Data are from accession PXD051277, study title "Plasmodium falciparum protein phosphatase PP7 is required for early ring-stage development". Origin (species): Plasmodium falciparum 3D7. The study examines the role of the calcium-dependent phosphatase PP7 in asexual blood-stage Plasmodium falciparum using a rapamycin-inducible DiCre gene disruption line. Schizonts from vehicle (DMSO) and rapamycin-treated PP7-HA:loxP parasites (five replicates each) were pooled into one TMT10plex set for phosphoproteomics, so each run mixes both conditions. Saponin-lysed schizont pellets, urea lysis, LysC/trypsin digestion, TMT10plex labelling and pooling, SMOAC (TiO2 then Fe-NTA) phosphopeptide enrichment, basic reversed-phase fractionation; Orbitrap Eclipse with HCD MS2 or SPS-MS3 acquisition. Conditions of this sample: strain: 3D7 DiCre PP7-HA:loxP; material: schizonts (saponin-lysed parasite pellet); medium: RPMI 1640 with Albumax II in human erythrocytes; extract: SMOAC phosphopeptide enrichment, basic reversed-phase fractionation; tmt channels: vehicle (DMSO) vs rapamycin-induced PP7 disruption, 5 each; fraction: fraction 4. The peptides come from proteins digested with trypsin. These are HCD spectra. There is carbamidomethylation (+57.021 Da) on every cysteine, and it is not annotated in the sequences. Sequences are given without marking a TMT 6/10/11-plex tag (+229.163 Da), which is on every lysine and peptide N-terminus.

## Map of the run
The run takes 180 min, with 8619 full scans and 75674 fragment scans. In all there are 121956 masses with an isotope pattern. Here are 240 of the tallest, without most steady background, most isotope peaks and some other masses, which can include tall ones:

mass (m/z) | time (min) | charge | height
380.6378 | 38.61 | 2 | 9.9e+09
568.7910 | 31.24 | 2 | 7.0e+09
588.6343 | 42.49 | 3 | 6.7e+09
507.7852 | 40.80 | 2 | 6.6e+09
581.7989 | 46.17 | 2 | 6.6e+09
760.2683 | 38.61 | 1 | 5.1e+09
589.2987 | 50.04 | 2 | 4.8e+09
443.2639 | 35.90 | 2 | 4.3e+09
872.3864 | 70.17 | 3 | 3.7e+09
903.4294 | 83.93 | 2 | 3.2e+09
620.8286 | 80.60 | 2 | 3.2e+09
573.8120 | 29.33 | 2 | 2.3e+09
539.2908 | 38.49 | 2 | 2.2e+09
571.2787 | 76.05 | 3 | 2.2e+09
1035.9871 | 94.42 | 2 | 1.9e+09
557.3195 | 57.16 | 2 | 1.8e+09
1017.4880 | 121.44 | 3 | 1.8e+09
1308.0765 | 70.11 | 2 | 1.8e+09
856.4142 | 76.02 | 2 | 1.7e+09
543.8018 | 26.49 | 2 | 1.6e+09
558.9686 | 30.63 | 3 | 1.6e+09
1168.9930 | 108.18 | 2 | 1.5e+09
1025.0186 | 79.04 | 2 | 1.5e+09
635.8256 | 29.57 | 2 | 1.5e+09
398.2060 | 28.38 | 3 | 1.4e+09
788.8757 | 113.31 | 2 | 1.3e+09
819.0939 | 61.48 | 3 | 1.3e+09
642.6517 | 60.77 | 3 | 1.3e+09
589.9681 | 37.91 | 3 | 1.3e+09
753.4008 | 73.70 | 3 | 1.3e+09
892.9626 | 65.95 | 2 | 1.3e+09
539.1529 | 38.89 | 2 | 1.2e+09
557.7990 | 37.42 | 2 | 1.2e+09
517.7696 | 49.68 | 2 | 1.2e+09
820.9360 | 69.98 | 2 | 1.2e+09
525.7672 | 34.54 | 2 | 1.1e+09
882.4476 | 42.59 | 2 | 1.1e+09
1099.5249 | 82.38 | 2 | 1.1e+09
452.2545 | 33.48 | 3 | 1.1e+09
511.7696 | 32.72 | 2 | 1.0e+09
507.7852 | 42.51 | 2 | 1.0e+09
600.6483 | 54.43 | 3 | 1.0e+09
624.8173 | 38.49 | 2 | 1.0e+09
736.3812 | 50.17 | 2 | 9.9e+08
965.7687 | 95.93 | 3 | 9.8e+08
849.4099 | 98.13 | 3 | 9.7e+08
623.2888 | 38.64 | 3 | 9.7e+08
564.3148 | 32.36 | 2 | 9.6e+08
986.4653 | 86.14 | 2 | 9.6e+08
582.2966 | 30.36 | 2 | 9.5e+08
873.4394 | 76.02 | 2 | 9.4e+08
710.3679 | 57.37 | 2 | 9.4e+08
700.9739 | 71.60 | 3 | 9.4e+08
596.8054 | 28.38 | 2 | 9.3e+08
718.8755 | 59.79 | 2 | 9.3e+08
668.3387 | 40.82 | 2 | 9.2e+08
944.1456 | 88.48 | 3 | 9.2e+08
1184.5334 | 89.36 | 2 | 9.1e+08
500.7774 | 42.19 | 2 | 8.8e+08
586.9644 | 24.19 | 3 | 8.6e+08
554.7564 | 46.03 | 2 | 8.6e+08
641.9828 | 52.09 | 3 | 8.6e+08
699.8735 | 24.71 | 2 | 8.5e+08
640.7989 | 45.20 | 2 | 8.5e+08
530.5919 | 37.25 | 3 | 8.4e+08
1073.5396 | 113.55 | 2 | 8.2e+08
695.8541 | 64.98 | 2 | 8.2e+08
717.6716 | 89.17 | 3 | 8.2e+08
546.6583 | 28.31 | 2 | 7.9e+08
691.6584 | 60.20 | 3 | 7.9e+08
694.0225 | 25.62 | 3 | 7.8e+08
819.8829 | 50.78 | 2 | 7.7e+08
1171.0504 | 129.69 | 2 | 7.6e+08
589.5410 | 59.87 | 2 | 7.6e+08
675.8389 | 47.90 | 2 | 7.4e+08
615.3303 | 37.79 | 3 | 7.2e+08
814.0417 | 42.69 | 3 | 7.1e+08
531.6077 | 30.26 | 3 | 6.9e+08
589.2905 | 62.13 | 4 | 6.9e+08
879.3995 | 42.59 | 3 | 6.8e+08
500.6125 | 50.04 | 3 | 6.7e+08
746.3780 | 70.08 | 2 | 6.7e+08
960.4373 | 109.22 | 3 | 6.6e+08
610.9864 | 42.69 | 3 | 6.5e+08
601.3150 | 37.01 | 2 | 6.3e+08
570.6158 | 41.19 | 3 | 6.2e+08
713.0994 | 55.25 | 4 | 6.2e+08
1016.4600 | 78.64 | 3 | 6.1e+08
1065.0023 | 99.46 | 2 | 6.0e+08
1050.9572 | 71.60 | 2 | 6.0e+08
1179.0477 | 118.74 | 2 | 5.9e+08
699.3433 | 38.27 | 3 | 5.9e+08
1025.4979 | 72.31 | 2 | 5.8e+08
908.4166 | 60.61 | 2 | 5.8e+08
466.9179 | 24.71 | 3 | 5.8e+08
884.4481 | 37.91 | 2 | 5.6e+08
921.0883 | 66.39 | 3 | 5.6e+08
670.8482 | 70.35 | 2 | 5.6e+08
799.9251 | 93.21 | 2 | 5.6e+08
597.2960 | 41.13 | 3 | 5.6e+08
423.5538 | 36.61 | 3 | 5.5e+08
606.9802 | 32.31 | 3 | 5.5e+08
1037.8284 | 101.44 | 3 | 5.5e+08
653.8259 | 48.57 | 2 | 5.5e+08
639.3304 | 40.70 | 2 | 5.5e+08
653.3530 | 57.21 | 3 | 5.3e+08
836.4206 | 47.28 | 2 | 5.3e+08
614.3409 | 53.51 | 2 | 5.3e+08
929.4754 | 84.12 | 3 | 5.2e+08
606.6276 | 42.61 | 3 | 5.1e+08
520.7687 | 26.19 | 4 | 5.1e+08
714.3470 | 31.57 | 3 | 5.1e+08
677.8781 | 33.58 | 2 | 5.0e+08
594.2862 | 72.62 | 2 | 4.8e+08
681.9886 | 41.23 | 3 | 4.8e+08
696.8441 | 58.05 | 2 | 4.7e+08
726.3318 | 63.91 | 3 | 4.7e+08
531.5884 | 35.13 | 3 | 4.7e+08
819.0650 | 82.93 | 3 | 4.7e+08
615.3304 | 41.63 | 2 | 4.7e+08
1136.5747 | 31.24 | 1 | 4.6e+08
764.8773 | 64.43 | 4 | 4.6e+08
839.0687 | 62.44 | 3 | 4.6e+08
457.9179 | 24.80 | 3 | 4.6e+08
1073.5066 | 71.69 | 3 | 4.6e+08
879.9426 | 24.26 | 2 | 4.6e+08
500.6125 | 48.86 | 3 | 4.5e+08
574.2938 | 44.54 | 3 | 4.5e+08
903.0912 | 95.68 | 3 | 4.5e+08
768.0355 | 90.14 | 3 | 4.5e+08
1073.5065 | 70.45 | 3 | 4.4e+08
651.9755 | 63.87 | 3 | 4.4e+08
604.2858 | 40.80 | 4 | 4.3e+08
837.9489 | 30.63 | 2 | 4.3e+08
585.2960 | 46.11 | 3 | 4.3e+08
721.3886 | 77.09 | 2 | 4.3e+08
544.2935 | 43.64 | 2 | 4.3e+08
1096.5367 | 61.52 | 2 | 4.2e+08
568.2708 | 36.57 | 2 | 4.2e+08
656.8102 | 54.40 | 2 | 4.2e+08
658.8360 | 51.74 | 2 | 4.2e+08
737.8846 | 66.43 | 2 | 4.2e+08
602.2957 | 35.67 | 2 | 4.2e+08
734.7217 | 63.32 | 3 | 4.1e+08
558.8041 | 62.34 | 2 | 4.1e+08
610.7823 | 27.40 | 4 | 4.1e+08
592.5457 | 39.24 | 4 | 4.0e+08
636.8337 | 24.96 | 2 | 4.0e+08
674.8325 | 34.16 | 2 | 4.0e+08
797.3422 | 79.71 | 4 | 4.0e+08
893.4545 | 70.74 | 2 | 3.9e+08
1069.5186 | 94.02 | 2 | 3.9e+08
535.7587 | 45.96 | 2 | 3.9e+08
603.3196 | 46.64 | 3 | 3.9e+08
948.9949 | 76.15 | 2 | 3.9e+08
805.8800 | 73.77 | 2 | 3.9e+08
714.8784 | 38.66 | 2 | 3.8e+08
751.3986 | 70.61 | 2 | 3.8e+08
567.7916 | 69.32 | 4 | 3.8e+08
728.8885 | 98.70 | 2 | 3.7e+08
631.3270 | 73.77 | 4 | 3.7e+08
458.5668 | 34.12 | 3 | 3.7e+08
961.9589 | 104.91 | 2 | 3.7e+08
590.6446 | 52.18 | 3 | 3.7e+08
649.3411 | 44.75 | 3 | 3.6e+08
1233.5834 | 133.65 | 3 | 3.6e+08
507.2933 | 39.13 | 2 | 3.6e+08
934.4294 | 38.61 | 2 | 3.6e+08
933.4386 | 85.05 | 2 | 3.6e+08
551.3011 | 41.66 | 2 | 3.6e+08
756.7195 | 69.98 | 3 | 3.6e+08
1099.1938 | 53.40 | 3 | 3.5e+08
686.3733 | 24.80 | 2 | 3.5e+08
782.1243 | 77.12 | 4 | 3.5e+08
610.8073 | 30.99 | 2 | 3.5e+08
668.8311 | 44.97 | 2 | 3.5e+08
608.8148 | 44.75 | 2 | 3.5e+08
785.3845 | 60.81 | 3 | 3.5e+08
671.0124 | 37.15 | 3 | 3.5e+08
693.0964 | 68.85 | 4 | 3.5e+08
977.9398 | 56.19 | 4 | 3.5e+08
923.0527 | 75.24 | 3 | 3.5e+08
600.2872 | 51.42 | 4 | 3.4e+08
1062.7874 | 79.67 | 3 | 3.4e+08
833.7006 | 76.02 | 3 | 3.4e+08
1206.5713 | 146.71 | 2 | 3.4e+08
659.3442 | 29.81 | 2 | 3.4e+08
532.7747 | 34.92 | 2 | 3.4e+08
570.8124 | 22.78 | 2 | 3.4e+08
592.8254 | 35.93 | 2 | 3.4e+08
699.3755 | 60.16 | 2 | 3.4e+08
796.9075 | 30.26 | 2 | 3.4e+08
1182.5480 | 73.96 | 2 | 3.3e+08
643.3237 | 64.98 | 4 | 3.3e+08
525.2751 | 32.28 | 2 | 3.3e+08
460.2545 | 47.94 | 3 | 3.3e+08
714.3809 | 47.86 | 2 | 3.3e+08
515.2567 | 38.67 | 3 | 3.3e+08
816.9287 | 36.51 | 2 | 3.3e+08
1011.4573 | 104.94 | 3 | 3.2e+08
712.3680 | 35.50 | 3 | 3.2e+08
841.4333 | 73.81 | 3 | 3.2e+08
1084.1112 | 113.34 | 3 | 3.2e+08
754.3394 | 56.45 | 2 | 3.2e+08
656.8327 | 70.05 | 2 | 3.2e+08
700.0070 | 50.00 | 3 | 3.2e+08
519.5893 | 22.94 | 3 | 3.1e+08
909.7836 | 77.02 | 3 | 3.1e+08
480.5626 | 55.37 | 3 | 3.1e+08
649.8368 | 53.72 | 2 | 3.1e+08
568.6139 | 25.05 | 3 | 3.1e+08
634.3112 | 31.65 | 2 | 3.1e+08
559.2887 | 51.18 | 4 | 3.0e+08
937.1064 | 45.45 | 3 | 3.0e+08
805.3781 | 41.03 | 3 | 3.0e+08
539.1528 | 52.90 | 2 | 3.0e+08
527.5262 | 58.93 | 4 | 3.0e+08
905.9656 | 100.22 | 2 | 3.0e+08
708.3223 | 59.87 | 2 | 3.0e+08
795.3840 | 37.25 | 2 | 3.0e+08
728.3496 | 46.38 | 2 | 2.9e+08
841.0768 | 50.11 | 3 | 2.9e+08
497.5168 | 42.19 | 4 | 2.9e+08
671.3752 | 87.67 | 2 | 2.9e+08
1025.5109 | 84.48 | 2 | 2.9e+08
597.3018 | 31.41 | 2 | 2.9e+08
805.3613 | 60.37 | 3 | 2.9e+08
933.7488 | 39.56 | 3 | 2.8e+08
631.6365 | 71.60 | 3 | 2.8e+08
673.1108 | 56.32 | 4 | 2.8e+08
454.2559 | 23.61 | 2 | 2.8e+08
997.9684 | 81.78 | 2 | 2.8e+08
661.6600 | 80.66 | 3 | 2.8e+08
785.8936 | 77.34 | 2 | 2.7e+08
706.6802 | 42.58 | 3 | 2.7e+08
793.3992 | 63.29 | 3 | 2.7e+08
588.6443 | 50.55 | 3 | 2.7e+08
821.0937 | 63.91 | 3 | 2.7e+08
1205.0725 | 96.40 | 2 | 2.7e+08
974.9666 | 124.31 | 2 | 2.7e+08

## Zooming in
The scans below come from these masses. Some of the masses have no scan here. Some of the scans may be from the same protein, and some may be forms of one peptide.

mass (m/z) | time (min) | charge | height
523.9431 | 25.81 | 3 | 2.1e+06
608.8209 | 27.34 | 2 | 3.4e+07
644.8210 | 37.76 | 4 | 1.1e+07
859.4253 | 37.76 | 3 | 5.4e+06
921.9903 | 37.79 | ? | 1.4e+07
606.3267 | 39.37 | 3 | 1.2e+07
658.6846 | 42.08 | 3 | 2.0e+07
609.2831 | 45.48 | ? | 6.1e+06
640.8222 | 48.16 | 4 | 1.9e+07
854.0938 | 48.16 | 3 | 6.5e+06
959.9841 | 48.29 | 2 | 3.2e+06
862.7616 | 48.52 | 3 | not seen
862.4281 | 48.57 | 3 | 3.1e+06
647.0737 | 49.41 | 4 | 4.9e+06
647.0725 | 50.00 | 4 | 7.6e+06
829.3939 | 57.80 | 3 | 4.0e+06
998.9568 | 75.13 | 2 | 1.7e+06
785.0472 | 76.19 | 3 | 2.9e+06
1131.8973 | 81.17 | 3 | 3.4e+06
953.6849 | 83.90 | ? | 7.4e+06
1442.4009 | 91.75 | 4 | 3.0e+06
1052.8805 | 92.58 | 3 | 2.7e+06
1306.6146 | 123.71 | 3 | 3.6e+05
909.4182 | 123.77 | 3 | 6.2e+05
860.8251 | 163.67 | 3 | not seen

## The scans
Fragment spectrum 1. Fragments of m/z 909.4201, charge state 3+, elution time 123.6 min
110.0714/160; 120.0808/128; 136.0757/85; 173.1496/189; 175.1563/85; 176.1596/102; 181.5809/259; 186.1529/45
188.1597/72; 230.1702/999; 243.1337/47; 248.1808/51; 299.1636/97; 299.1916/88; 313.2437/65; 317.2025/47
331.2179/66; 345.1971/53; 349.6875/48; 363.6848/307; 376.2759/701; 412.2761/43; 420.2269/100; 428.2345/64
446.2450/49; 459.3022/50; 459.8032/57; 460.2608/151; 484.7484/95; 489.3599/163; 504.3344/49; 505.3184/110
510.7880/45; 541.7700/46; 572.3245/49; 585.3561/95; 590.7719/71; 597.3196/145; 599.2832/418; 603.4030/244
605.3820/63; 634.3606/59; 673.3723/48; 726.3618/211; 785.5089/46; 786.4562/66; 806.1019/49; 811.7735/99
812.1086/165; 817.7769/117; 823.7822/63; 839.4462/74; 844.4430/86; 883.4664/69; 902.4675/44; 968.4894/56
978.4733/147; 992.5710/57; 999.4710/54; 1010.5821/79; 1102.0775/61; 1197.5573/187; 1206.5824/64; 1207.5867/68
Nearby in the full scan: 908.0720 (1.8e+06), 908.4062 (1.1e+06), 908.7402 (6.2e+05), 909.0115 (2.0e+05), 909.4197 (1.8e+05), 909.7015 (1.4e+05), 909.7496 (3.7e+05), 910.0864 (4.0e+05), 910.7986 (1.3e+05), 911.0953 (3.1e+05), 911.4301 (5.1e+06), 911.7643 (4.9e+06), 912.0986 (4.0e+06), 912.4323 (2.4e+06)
Putative peptide: QNIYDDVEIFES[Phospho]DDETQK
Confidence: 0.85
Alternative assignments: something else - 0.15
Fragment ions: 120.0808 imm(F) | 136.0757 imm(Y) | 230.1702 tag ion | 376.2759 y1 | 504.3344 y2 | 585.3561 b3 | 605.3820 y3 | 978.4733 b6 | 1206.5824 b8 | 1207.5867 b8 M+1

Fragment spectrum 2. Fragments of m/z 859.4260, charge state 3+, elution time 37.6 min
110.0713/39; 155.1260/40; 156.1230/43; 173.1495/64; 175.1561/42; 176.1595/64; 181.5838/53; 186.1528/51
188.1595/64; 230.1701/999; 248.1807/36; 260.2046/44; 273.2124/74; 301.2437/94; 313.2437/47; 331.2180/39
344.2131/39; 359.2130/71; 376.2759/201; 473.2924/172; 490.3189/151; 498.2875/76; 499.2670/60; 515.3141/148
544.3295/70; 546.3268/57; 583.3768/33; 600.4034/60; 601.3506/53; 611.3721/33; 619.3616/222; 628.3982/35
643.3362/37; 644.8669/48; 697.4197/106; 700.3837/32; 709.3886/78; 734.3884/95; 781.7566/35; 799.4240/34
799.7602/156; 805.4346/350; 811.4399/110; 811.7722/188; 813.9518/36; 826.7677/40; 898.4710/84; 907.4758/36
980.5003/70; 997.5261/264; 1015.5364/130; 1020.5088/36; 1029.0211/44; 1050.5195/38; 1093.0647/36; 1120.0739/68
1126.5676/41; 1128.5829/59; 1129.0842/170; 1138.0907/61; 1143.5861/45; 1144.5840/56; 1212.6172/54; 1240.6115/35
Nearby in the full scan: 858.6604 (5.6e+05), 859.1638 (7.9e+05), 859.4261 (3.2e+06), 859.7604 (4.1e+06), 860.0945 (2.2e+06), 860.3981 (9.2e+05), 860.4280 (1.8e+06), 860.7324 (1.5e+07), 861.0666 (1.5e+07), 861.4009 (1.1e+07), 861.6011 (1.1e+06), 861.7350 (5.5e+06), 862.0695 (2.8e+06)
Putative peptide: ERIS[Phospho]NADENM[Oxidation]KDENK
Confidence: 0.99
Fragment ions: 230.1701 tag ion | 331.2180 a1 | 359.2130 b1 | 376.2759 y1 | 473.2924 y2-NH3 | 490.3189 y2 | 498.2875 b2-NH3 | 499.2670 b7-H3PO4++ | 515.3141 b2 | 546.3268 y5++ | 600.4034 a3 | 601.3506 y3-H2O | 611.3721 b3-NH3 | 619.3616 y3 | 628.3982 b3 | 697.4197 b4-H3PO4 | 734.3884 y4 | 826.7677 precursor-H3PO4+++ | 997.5261 b7-H3PO4 | 1126.5676 b8-H3PO4 | 1240.6115 b9-H3PO4

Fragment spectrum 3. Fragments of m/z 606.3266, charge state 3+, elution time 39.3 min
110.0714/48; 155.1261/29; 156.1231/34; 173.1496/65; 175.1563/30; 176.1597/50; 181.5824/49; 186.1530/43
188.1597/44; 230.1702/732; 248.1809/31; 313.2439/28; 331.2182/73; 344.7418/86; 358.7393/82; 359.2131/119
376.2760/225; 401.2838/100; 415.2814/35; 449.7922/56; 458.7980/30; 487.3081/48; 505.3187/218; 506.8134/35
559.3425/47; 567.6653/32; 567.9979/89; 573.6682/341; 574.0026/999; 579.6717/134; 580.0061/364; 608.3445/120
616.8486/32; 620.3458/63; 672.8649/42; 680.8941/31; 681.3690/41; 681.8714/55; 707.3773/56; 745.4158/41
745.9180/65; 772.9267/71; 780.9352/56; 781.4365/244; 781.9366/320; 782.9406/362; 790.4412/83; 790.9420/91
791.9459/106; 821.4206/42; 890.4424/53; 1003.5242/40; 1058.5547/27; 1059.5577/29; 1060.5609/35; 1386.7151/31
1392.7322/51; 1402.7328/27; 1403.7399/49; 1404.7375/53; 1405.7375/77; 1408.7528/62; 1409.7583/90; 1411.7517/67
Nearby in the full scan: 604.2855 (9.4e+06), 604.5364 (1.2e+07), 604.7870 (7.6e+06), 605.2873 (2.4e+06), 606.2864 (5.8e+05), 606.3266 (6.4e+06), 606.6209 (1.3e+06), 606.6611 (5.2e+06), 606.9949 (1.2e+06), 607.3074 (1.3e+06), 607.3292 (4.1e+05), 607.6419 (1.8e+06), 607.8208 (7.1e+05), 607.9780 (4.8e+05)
Putative peptide: EKIS[Phospho]NSDEK
Confidence: 0.99
Fragment ions: 230.1702 tag ion | 331.2182 a1 | 358.7393 b2++ | 359.2131 b1 | 376.2760 y1 | 415.2814 b3++ | 449.7922 b4-H3PO4++ | 487.3081 y2-H2O | 505.3187 y2 | 506.8134 b5-H3PO4++ | 573.6682 precursor-H3PO4+++ | 620.3458 y3 | 680.8941 y8-H3PO4++ | 707.3773 y4 | 821.4206 y5 | 890.4424 y6-H3PO4 | 1003.5242 y7-H3PO4

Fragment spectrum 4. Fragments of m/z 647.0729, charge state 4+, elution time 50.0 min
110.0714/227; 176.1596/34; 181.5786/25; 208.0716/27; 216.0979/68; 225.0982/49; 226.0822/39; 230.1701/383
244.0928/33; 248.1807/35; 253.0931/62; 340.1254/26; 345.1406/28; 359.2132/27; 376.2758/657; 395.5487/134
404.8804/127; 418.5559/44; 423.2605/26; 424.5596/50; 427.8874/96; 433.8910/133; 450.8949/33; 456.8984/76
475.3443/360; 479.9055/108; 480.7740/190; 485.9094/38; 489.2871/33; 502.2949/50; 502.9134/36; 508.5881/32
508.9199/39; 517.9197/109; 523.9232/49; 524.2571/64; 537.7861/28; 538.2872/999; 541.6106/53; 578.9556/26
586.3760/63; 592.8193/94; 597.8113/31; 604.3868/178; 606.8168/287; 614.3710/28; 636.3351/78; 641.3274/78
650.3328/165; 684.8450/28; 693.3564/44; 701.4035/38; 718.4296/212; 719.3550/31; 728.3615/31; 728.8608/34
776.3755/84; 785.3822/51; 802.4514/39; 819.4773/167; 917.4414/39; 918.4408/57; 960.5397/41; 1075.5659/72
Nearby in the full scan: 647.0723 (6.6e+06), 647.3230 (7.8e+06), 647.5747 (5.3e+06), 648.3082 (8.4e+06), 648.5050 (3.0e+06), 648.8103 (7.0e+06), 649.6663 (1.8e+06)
Putative peptide: EKEDDHSS[Phospho]SNVTNEVK
Confidence: 0.45
Alternative assignments: EKEDDHS[Phospho]SSNVTNEVK - 0.45; EKEDDHSSS[Phospho]NVTNEVK - 0.10
Localization is not certain.
Fragment ions (top candidate): 110.0714 imm(H) | 216.0979 internal TN | 225.0982 internal HS | 226.0822 internal NE-H2O | 230.1701 tag ion | 244.0928 internal NE | 253.0931 internal DH | 340.1254 internal DHS | 345.1406 internal TNE | 359.2132 b1 | 376.2758 y1 | 404.8804 b6+++ | 423.2605 b3++ | 433.8910 b7+++ | 475.3443 y2 | 480.7740 b4++ | 538.2872 b5++ | 586.3760 y3-H2O | 597.8113 b6-H2O++ | 604.3868 y3 | 606.8168 b6++ | 641.3274 b7-H2O++ | 650.3328 b7++ | 684.8450 b8-H3PO4++ | 701.4035 y4-NH3 | 718.4296 y4 | 728.3615 b9-H3PO4++ | 728.8608 b9-H3PO4++ M+1 | 785.3822 b10-H3PO4++ | 802.4514 y5-NH3 | 819.4773 y5 | 960.5397 b4 | 1075.5659 b5

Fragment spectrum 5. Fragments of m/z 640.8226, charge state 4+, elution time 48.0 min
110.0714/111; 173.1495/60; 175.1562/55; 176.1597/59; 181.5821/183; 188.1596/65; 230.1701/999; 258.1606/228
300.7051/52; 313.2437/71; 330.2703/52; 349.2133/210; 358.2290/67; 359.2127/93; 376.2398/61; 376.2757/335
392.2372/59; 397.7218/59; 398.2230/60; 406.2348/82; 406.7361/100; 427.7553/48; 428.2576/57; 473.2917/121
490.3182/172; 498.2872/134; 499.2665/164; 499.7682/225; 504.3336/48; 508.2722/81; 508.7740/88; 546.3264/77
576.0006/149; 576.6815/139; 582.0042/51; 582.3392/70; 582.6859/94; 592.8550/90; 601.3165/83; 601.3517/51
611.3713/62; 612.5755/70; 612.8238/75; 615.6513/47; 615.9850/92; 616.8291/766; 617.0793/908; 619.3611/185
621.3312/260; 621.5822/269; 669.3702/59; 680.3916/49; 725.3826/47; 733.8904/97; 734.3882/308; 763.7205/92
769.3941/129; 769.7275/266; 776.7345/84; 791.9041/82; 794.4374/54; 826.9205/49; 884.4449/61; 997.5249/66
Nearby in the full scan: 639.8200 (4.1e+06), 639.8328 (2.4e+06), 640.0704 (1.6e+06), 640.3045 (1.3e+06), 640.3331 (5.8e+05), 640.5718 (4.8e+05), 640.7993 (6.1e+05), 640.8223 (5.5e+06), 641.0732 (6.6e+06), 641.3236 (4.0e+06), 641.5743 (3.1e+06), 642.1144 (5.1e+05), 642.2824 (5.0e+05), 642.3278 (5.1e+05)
Relative to scan 2, the neutral mass is about 15.99 Da lighter. The peaks in common include that scan's b1, y1, y2, y3, y4 and y5++.
Putative peptide: ERIS[Phospho]NADENMKDENK
Confidence: 0.99
Fragment ions: 230.1701 tag ion | 258.1606 b2++ | 349.2133 b4-H3PO4++ | 359.2127 b1 | 376.2757 y1 | 406.2348 b5-H3PO4++ | 473.2917 y2-NH3 | 490.3182 y2 | 498.2872 b2-NH3 | 499.2665 b7-H3PO4++ | 546.3264 y5++ | 601.3517 y3-H2O | 611.3713 b3-NH3 | 619.3611 y3 | 734.3882 y4 | 997.5249 b7-H3PO4

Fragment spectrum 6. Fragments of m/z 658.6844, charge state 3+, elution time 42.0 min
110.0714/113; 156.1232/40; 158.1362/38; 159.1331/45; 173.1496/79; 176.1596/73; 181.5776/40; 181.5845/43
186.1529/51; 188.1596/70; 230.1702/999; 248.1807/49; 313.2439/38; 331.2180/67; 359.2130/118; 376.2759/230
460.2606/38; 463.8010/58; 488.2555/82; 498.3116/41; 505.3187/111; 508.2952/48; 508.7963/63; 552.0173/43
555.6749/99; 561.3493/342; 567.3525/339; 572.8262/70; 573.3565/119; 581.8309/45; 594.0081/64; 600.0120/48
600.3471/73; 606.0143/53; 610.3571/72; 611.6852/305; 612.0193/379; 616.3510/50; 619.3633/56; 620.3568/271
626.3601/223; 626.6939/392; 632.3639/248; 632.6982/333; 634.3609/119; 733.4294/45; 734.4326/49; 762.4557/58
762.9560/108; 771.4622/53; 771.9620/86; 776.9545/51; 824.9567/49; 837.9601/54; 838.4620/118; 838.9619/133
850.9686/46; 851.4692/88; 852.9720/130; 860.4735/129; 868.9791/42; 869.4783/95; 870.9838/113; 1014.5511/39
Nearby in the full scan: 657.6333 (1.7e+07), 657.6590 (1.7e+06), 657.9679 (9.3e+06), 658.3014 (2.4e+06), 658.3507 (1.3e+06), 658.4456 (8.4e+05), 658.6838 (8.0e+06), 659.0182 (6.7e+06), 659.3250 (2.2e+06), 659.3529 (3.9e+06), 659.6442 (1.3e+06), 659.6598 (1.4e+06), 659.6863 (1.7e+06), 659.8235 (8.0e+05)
Putative peptide: EEKTS[Phospho]QVEEK
Confidence: 0.60
Alternative assignments: EEKT[Phospho]SQVEEK - 0.30
Localization is not certain.
Fragment ions (top candidate): 230.1702 tag ion | 331.2180 a1 | 359.2130 b1 | 376.2759 y1 | 460.2606 a2 | 488.2555 b2 | 505.3187 y2 | 508.2952 b5-H3PO4++ | 616.3510 y3-H2O | 634.3609 y3 | 733.4294 y4

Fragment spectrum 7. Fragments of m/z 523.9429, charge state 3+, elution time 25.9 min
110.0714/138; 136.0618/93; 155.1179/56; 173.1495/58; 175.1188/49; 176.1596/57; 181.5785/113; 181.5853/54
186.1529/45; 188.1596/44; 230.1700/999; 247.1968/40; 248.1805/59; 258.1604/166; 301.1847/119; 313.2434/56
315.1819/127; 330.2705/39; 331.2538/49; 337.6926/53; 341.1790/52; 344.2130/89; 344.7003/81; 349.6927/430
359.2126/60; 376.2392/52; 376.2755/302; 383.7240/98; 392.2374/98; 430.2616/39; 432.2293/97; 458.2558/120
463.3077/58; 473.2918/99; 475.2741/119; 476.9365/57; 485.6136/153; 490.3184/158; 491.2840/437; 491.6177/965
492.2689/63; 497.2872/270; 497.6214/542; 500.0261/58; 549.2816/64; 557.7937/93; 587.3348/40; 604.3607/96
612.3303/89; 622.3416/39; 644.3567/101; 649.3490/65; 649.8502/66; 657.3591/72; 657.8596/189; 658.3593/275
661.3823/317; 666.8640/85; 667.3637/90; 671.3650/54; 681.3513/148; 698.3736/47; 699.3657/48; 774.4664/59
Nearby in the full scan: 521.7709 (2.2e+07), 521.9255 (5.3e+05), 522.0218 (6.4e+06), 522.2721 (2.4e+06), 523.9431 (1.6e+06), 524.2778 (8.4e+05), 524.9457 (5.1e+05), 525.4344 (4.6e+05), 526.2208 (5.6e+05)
Putative peptide: ERNS[Phospho]IGNNK
Confidence: 0.99
Fragment ions: 230.1700 tag ion | 258.1604 b2++ | 315.1819 b3++ | 349.6927 b4-H3PO4++ | 359.2126 b1 | 376.2755 y1 | 473.2918 y2-NH3 | 490.3184 y2 | 491.2840 precursor-H3PO4+++ | 587.3348 y3-NH3 | 604.3607 y3 | 612.3303 b3-NH3 | 644.3567 y4-NH3 | 661.3823 y4 | 698.3736 b4-H3PO4 | 774.4664 y5

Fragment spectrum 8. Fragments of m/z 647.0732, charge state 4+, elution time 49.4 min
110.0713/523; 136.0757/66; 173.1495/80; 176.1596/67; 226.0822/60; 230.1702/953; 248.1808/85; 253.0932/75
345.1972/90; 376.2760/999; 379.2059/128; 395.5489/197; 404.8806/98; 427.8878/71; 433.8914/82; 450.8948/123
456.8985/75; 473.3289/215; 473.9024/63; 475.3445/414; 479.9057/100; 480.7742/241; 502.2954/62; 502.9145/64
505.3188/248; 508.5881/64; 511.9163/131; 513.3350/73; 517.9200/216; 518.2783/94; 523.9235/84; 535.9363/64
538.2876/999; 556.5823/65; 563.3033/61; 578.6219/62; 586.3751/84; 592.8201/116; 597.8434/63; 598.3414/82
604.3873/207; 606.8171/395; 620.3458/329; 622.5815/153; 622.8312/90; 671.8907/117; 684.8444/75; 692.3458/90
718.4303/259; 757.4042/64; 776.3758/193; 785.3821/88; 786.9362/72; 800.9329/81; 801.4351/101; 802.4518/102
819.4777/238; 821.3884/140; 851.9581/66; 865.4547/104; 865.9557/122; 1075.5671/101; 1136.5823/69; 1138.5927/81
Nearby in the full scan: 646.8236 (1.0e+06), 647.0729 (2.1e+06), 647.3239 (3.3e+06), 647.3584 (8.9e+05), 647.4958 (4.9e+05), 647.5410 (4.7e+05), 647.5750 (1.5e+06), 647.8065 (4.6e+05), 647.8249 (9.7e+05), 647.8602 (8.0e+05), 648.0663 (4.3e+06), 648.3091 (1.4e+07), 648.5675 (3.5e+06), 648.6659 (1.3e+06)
Putative peptide: EKEDDHSS[Phospho]SNVTNEVK
Confidence: 0.50
Alternative assignments: EKEDDHS[Phospho]SSNVTNEVK - 0.40; EKEDDHSSS[Phospho]NVTNEVK - 0.05
Localization is not certain.
Fragment ions (top candidate): 110.0713 imm(H) | 230.1702 tag ion | 253.0932 internal DH | 376.2760 y1 | 404.8806 b6+++ | 433.8914 b7+++ | 475.3445 y2 | 480.7742 b4++ | 538.2876 b5++ | 556.5823 b10+++ | 586.3751 y3-H2O | 604.3873 y3 | 606.8171 b6++ | 622.5815 precursor-H3PO4++++ | 622.8312 precursor-H3PO4++++ M+1 | 684.8444 b8-H3PO4++ | 718.4303 y4 | 785.3821 b10-H3PO4++ | 802.4518 y5-NH3 | 819.4777 y5 | 1075.5671 b5

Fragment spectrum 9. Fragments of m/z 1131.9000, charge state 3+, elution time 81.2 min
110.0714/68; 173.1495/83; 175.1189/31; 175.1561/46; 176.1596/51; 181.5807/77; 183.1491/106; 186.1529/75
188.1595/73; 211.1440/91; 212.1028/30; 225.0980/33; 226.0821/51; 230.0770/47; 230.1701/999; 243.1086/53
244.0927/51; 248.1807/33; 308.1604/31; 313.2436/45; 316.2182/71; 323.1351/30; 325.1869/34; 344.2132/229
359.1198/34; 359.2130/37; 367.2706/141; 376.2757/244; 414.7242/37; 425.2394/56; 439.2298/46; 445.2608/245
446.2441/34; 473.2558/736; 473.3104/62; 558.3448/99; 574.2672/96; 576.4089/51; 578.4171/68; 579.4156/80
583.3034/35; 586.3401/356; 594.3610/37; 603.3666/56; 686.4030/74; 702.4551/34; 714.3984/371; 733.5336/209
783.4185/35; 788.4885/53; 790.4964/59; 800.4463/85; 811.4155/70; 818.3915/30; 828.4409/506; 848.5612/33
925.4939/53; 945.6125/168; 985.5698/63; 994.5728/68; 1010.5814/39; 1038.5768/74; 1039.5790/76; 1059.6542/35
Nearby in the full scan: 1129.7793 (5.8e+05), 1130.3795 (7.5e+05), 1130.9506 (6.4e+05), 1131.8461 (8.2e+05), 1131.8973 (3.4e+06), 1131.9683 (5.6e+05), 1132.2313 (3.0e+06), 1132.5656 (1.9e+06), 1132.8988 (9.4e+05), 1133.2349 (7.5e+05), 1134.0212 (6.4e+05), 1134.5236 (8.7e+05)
Putative peptide: NEIQNPLVDNEAADS[Phospho]TADQNPDKK
Confidence: 0.65
Alternative assignments: NEIQNPLVDNEAADST[Phospho]ADQNPDKK - 0.30
Localization is not certain.
Fragment ions (top candidate): 183.1491 internal PL-CO | 211.1440 internal PL | 212.1028 internal NP | 226.0821 internal NE-H2O | 230.0770 internal DN | 230.1701 tag ion | 243.1086 internal QN | 244.0927 internal NE | 316.2182 a1 | 325.1869 internal NPL | 344.2132 b1 | 359.1198 internal DNE | 367.2706 y2++ | 376.2757 y1 | 425.2394 internal PLVD | 445.2608 a2 | 473.2558 b2 | 473.3104 y4++ | 558.3448 a3 | 586.3401 b3 | 594.3610 y6++ | 686.4030 a4 | 714.3984 b4 | 733.5336 y2 | 800.4463 a5 | 811.4155 b5-NH3 | 828.4409 b5 | 848.5612 y3 | 925.4939 b6 | 945.6125 y4 | 1010.5814 a7 | 1038.5768 b7 | 1039.5790 b7 M+1 | 1059.6542 y5

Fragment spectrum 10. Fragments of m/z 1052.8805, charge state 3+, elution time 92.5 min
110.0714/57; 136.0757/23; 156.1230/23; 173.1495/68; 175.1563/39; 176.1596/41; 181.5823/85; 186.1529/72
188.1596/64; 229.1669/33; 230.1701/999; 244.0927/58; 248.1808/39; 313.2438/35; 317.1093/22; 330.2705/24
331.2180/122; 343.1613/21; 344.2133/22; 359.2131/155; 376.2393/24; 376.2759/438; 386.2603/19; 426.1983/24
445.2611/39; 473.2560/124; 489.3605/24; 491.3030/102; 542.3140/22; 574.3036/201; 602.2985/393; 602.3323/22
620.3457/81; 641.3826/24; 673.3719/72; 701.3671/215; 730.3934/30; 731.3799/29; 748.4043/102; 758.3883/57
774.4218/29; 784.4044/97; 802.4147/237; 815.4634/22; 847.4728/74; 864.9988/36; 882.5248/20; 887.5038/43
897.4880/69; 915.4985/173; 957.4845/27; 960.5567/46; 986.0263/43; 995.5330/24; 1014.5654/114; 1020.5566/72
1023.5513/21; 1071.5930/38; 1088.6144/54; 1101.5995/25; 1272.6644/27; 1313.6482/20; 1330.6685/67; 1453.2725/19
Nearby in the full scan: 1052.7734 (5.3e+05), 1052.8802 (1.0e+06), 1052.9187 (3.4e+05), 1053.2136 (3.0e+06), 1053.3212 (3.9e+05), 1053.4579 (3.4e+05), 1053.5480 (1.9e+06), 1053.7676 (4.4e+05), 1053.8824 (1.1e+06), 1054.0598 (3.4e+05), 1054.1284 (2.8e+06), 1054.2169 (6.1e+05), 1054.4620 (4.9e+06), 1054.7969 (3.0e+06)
Putative peptide: ENEVTLVSNDVKS[Phospho]DQLVQEDK
Confidence: 0.99
Fragment ions: 230.1701 tag ion | 244.0927 internal NE | 317.1093 internal SND | 331.2180 a1 | 343.1613 internal NEV | 359.2131 b1 | 376.2759 y1 | 445.2611 a2 | 473.2560 b2 | 491.3030 y2 | 574.3036 a3 | 602.2985 b3 | 602.3323 y3-H2O | 620.3457 y3 | 673.3719 a4 | 701.3671 b4 | 730.3934 y4-H2O | 731.3799 y4-NH3 | 748.4043 y4 | 774.4218 a5 | 784.4044 b5-H2O | 802.4147 b5 | 815.4634 y10-H3PO4++ | 847.4728 y5 | 864.9988 y11-H3PO4++ | 887.5038 a6 | 897.4880 b6-H2O | 915.4985 b6 | 960.5567 y6 | 986.0263 b14-H3PO4++ | 1014.5654 b7 | 1071.5930 y7-NH3 | 1088.6144 y7 | 1101.5995 b8 | 1272.6644 y9-H3PO4 | 1313.6482 b10-NH3 | 1330.6685 b10

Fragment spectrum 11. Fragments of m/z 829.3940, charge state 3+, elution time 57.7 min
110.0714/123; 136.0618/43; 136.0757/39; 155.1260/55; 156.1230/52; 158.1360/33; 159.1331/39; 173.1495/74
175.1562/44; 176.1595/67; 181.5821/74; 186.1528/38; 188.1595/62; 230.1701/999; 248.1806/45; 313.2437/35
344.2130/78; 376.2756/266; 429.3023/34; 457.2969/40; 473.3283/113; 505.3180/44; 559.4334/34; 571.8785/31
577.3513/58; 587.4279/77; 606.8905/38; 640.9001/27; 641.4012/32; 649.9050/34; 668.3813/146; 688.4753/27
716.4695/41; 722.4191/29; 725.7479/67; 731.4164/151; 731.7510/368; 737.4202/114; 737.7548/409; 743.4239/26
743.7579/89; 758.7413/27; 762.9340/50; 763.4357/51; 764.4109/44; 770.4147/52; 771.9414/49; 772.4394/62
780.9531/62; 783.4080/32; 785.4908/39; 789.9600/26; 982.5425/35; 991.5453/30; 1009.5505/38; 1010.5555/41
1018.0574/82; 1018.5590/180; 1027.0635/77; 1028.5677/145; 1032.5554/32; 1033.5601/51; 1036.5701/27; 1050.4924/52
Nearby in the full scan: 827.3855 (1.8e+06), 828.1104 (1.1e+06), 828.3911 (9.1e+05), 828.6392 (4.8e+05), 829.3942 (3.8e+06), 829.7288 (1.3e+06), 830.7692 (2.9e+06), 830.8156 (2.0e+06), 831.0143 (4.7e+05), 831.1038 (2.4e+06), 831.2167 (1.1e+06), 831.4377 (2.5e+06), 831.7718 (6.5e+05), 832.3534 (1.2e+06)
Putative peptide: unidentified

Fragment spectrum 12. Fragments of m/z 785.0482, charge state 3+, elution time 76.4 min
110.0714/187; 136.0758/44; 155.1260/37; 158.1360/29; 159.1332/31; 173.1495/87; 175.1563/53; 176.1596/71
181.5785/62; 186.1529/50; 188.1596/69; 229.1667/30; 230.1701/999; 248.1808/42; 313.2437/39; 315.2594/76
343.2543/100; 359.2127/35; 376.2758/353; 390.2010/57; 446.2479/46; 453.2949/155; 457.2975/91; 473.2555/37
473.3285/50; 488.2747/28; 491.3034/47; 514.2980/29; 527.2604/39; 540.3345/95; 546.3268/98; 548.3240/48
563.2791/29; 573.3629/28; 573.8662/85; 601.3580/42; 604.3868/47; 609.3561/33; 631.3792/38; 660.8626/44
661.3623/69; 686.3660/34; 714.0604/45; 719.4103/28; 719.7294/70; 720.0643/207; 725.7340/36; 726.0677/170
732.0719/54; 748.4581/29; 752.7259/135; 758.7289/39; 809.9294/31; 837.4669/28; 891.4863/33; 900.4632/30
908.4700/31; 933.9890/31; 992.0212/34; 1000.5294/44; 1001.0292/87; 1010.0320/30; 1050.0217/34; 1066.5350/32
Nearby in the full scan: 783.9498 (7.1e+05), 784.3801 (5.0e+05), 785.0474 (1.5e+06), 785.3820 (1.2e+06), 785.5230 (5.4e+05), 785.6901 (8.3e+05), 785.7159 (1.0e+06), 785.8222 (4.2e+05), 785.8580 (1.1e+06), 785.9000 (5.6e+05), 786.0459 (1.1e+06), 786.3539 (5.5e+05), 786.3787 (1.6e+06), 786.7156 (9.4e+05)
Putative peptide: LNT[Phospho]S[Phospho]LDNDADKGDK
Confidence: 0.99
Fragment ions: 230.1701 tag ion | 315.2594 a1 | 343.2543 b1 | 376.2758 y1 | 453.2949 y4++ | 457.2975 b2 | 491.3034 y2 | 540.3345 b3-H3PO4 | 546.3268 y6++ | 548.3240 y3 | 660.8626 y8++ | 661.3623 y8++ M+1

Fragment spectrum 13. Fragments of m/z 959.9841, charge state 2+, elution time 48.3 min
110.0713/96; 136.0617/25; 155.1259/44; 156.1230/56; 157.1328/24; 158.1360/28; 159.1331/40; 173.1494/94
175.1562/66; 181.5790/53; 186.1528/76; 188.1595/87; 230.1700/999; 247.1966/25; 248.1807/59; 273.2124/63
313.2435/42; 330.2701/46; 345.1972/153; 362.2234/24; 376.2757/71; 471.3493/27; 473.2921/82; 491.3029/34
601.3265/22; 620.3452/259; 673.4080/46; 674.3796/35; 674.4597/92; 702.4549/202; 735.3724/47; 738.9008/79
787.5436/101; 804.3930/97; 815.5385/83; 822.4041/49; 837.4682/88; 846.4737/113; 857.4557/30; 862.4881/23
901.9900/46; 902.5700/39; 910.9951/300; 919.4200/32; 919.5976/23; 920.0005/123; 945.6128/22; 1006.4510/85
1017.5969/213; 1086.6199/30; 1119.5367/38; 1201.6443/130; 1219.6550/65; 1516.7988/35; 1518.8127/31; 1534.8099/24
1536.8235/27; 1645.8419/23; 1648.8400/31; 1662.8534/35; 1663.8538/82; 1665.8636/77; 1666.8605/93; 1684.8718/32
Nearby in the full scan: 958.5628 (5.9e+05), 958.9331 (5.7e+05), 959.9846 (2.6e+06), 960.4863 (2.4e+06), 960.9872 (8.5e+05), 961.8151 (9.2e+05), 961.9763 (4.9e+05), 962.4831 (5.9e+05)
Putative peptide: unidentified

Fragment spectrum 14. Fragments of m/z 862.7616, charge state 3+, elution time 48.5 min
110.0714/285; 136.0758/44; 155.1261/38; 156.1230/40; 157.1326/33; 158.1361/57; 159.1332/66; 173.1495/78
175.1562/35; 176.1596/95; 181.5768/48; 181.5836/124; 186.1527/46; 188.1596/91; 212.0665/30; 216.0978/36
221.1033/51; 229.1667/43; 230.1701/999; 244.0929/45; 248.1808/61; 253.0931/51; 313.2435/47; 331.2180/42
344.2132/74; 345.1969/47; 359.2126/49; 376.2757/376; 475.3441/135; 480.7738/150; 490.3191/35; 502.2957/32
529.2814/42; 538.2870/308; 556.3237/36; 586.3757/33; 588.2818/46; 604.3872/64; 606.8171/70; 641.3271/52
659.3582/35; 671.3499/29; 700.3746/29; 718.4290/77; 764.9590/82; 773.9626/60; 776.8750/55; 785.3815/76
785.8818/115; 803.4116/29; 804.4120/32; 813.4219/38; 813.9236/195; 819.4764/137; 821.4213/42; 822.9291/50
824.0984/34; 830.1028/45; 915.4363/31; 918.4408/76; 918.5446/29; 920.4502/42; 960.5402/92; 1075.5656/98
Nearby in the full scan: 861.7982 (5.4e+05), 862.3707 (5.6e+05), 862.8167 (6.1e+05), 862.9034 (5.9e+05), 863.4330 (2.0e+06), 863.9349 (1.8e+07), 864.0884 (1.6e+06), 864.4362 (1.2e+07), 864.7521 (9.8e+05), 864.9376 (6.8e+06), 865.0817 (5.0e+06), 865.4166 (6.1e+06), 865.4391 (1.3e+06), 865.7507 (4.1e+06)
Putative peptide: EKEDDHS[Phospho]SSNVTNEVK selected as M+1
Confidence: 0.85
Alternative assignments: EKEDDHSS[Phospho]SNVTNEVK selected as M+1 - 0.05; EKEDDHSSS[Phospho]NVTNEVK selected as M+1 - 0.05
Localization is not certain.
Fragment ions (top candidate): 110.0714 imm(H) | 230.1701 tag ion | 331.2180 a1 | 359.2126 b1 | 376.2757 y1 | 475.3441 y2 | 480.7738 b4++ | 529.2814 b5-H2O++ | 538.2870 b5++ | 586.3757 y3-H2O | 604.3872 y3 | 606.8171 b6++ | 641.3271 b7-H3PO4++ | 718.4290 y4 | 785.3815 b10-H3PO4++ | 785.8818 b10-H3PO4++ M+1 | 819.4764 y5 | 918.5446 y6 | 960.5402 b4 | 1075.5656 b5

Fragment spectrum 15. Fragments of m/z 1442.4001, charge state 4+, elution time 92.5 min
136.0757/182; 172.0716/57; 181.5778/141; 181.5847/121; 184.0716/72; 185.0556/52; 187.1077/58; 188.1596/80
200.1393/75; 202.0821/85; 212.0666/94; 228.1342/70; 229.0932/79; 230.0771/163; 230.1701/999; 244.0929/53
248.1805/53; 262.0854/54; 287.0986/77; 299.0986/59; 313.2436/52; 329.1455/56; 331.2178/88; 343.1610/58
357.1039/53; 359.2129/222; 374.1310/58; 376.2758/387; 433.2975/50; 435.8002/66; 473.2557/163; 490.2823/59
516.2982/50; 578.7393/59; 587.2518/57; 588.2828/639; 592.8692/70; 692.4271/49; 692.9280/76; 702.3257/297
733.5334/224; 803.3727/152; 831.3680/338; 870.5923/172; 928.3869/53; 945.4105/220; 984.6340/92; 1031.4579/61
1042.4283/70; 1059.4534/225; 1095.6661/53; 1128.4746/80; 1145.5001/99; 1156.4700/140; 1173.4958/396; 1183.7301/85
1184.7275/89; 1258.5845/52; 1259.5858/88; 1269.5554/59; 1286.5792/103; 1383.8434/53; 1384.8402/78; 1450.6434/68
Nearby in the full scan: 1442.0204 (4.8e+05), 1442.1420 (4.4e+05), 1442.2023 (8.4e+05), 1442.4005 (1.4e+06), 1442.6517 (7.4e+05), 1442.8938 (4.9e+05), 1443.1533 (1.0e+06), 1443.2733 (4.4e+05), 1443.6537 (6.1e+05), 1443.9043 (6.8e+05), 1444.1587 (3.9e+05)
Putative peptide: not identified

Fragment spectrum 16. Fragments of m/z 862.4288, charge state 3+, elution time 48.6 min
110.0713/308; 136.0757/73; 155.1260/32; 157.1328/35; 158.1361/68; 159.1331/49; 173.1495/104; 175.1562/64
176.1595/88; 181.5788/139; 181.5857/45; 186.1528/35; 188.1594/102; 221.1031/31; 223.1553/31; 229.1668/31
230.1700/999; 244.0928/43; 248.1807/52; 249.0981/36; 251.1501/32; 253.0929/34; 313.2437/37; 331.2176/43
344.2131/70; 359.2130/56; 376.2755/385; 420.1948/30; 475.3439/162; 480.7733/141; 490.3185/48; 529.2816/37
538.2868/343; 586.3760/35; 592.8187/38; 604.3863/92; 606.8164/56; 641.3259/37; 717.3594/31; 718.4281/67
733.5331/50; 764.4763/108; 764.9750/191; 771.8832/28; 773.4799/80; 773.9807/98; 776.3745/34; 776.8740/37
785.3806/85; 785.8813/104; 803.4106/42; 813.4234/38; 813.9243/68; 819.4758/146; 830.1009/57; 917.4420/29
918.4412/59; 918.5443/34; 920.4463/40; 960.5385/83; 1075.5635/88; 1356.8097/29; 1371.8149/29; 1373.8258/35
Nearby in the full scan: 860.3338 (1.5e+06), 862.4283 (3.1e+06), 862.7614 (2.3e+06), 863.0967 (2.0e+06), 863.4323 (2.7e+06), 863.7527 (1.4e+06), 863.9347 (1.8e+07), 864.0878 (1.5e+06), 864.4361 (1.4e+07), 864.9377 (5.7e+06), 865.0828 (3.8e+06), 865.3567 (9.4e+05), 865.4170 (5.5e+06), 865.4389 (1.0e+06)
Putative peptide: EKEDDHS[Phospho]SSNVTNEVK
Confidence: 0.85
Alternative assignments: EKEDDHSS[Phospho]SNVTNEVK - 0.10; EKEDDHSSS[Phospho]NVTNEVK - 0.05
Localization is not certain.
Fragment ions (top candidate): 110.0713 imm(H) | 230.1700 tag ion | 331.2176 a1 | 359.2130 b1 | 376.2755 y1 | 475.3439 y2 | 480.7733 b4++ | 529.2816 b5-H2O++ | 538.2868 b5++ | 586.3760 y3-H2O | 604.3863 y3 | 606.8164 b6++ | 641.3259 b7-H3PO4++ | 717.3594 internal KEDD | 718.4281 y4 | 785.3806 b10-H3PO4++ | 785.8813 b10-H3PO4++ M+1 | 819.4758 y5 | 918.5443 y6 | 960.5385 b4 | 1075.5635 b5

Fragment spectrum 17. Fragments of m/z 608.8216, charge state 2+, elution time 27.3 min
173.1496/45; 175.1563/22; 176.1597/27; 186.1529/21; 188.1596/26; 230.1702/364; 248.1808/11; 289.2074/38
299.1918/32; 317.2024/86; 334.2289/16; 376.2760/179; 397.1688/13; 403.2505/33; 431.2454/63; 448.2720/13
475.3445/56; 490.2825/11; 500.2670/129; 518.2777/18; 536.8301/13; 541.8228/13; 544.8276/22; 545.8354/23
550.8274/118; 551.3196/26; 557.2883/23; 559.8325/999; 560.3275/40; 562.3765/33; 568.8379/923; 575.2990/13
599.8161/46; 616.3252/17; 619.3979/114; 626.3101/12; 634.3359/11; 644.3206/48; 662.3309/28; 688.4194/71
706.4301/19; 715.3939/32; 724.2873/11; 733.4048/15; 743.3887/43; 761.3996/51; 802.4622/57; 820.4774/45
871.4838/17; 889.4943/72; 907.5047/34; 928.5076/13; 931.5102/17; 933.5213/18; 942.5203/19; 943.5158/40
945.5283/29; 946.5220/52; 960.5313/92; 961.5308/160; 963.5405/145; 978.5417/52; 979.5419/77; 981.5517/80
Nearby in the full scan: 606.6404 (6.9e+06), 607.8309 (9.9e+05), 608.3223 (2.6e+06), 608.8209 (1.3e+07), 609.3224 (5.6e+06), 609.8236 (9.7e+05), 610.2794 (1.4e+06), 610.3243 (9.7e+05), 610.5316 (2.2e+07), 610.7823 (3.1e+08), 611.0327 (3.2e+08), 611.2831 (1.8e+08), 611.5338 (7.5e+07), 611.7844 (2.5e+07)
Putative peptide: SNS[Phospho]GSVK
Confidence: 0.80
Alternative assignments: S[Phospho]NSGSVK - 0.15
Localization is not certain.
Fragment ions (top candidate): 230.1702 tag ion | 289.2074 a1 | 317.2024 b1 | 376.2760 y1 | 403.2505 a2 | 431.2454 b2 | 475.3445 y2 | 500.2670 b3-H3PO4 | 557.2883 b4-H3PO4 | 559.8325 precursor-H3PO4++ | 562.3765 y3 | 599.8161 precursor-H2O++ | 619.3979 y4 | 644.3206 b5-H3PO4 | 688.4194 y5-H3PO4 | 724.2873 b5-H2O | 743.3887 b6-H3PO4 | 802.4622 y6-H3PO4

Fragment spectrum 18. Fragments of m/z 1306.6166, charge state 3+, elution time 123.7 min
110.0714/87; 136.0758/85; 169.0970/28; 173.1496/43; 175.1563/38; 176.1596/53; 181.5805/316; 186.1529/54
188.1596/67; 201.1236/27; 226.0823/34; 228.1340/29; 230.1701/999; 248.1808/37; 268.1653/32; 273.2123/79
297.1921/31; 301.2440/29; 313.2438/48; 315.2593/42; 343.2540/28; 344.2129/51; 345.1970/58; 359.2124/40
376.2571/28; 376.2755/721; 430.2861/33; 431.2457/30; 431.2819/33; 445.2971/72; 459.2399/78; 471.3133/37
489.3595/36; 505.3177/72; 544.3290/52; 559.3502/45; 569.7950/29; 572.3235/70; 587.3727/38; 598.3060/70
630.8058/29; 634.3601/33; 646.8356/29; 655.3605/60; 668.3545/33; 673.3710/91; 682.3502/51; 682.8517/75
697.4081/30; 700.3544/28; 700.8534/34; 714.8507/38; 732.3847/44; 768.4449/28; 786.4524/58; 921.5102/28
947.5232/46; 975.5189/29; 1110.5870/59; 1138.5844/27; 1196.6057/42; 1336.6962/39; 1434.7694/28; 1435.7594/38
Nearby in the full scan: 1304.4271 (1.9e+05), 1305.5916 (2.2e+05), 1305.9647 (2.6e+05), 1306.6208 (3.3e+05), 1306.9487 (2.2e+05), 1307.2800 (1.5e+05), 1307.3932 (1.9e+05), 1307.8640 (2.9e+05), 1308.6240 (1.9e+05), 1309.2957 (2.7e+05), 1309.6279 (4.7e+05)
Putative peptide: no reliable match

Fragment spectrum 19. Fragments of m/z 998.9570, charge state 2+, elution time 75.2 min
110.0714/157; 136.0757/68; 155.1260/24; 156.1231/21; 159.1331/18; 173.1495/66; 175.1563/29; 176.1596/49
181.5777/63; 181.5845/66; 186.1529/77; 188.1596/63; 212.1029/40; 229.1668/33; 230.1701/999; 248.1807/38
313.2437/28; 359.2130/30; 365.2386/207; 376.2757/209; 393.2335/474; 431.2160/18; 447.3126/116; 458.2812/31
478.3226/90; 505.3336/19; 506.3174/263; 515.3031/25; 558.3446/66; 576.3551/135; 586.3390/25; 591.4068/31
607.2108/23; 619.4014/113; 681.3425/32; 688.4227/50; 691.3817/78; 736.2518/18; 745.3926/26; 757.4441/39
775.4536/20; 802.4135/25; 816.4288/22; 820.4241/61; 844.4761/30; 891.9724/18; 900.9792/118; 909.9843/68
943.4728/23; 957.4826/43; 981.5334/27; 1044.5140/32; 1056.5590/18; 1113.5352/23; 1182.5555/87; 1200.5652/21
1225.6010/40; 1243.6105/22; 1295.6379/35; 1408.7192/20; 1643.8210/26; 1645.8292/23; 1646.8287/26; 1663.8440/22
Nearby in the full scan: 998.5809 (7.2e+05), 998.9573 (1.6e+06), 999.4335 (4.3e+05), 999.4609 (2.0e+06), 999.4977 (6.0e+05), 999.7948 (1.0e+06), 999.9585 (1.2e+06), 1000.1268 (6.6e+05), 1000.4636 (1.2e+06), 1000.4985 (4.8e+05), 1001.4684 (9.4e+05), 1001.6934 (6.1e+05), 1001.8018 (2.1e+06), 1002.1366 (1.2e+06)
Putative peptide: YILS[Phospho]SS[Phospho]HEDEAK
Confidence: 0.55
Alternative assignments: YILS[Phospho]S[Phospho]SHEDEAK - 0.40
Localization is not certain.
Fragment ions (top candidate): 110.0714 imm(H) | 136.0757 imm(Y) | 230.1701 tag ion | 365.2386 a1 | 376.2757 y1 | 393.2335 b1 | 447.3126 y2 | 478.3226 a2 | 506.3174 b2 | 558.3446 y3-H2O | 576.3551 y3 | 591.4068 a3 | 619.4014 b3 | 688.4227 b4-H3PO4 | 691.3817 y4 | 775.4536 b5-H3PO4 | 802.4135 y5-H2O | 820.4241 y5 | 957.4826 y6 | 1113.5352 y8-H3PO4

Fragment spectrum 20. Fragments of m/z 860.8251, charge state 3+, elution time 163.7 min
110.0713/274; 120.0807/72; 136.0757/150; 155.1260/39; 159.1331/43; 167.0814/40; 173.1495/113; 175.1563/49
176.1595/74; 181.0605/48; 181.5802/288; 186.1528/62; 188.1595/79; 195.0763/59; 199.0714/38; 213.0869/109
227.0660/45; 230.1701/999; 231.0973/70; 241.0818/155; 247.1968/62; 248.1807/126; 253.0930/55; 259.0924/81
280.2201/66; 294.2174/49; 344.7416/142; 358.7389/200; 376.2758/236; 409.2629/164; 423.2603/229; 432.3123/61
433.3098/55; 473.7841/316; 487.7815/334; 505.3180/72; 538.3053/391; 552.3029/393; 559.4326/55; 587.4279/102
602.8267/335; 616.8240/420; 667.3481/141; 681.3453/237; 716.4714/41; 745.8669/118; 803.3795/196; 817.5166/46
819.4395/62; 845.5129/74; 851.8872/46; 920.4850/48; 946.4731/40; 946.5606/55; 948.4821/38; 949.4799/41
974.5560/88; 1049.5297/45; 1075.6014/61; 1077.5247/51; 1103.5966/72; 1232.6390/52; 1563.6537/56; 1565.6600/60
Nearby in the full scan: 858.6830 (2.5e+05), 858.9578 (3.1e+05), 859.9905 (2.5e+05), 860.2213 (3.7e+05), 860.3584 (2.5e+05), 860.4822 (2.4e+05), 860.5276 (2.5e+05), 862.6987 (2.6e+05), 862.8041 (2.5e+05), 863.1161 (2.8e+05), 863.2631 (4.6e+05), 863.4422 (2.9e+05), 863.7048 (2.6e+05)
Putative peptide: KEEEEEKEIEIEK selected as M+2
Confidence: 0.95
Fragment ions: 230.1701 tag ion | 294.2174 b1++ | 358.7389 b2++ | 376.2758 y1 | 423.2603 b3++ | 487.7815 b4++ | 505.3180 y2 | 552.3029 b5++ | 559.4326 a1 | 587.4279 b1 | 616.8240 b6++ | 716.4714 b2 | 817.5166 a3 | 845.5129 b3 | 946.5606 a4 | 974.5560 b4 | 1075.6014 a5 | 1103.5966 b5 | 1232.6390 b6

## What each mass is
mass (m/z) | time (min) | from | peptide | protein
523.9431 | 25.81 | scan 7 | ERNS[Phospho]IGNNK | Uncharacterized protein (A0A144A2Q6)
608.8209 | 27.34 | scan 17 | SNS[Phospho]GSVK (site uncertain) | Uncharacterized protein (A0A144A2Q6)
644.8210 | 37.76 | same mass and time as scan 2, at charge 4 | ERIS[Phospho]NADENM[Oxidation]KDENK | Uncharacterized protein (A0A144A2Q6)
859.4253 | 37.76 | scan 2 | ERIS[Phospho]NADENM[Oxidation]KDENK | Uncharacterized protein (A0A144A2Q6)
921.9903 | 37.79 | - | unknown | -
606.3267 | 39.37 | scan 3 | EKIS[Phospho]NSDEK | Uncharacterized protein (A0A144A2Q6)
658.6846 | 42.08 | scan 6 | EEKTS[Phospho]QVEEK (site uncertain) | Uncharacterized protein (A0A144A2Q6)
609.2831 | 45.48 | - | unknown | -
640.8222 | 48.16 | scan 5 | ERIS[Phospho]NADENMKDENK | Uncharacterized protein (A0A144A2Q6)
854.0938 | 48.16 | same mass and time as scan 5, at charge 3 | ERIS[Phospho]NADENMKDENK | Uncharacterized protein (A0A144A2Q6)
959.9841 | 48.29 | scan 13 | unknown | -
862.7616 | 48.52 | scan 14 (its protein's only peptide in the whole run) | EKEDDHS[Phospho]SSNVTNEVK selected as M+1 (site uncertain) | Uncharacterized protein (Q8IKN7) (rests on one peptide)
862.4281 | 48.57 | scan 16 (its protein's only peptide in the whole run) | EKEDDHS[Phospho]SSNVTNEVK (site uncertain) | Uncharacterized protein (Q8IKN7) (rests on one peptide)
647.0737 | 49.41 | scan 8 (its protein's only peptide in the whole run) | EKEDDHSS[Phospho]SNVTNEVK (site uncertain) | Uncharacterized protein (Q8IKN7) (rests on one peptide)
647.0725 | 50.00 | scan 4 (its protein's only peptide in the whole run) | EKEDDHSS[Phospho]SNVTNEVK (site uncertain) | Uncharacterized protein (Q8IKN7) (rests on one peptide)
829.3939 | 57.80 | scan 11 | unknown | -
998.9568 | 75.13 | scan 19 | YILS[Phospho]SS[Phospho]HEDEAK (site uncertain) | Uncharacterized protein (A0A144A2Q6)
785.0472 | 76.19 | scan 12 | LNT[Phospho]S[Phospho]LDNDADKGDK | Uncharacterized protein (A0A144A2Q6)
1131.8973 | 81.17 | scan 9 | NEIQNPLVDNEAADS[Phospho]TADQNPDKK (site uncertain) | Uncharacterized protein (A0A144A2Q6)
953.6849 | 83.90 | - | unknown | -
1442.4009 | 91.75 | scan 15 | unknown | -
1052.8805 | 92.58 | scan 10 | ENEVTLVSNDVKS[Phospho]DQLVQEDK | Uncharacterized protein (A0A144A2Q6)
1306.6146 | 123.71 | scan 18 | unknown | -
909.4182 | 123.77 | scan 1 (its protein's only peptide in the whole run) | QNIYDDVEIFES[Phospho]DDETQK | NAA35-like N-terminal domain-containing protein (Q8I338) (rests on one peptide)
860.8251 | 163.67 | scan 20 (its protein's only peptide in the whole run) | KEEEEEKEIEIEK selected as M+2 | NAA35-like N-terminal domain-containing protein (Q8I338) (rests on one peptide)

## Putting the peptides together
- Scans 1 and 20: 2 peptides of NAA35-like N-terminal domain-containing protein (PF3D7_0911400, Q8I338). These scans cover residues 190-202 and 558-575 of its 1218 residues.
- Scans 2, 3, 5, 6, 7, 9, 10, 12, 17 and 19: 9 peptides of Uncharacterized protein (PF3D7_1467600, A0A144A2Q6). These scans cover residues 83-96, 251-259, 382-393, 494-503, 512-520, 978-992, 1014-1058 and 1875-1881 of its 2104 residues.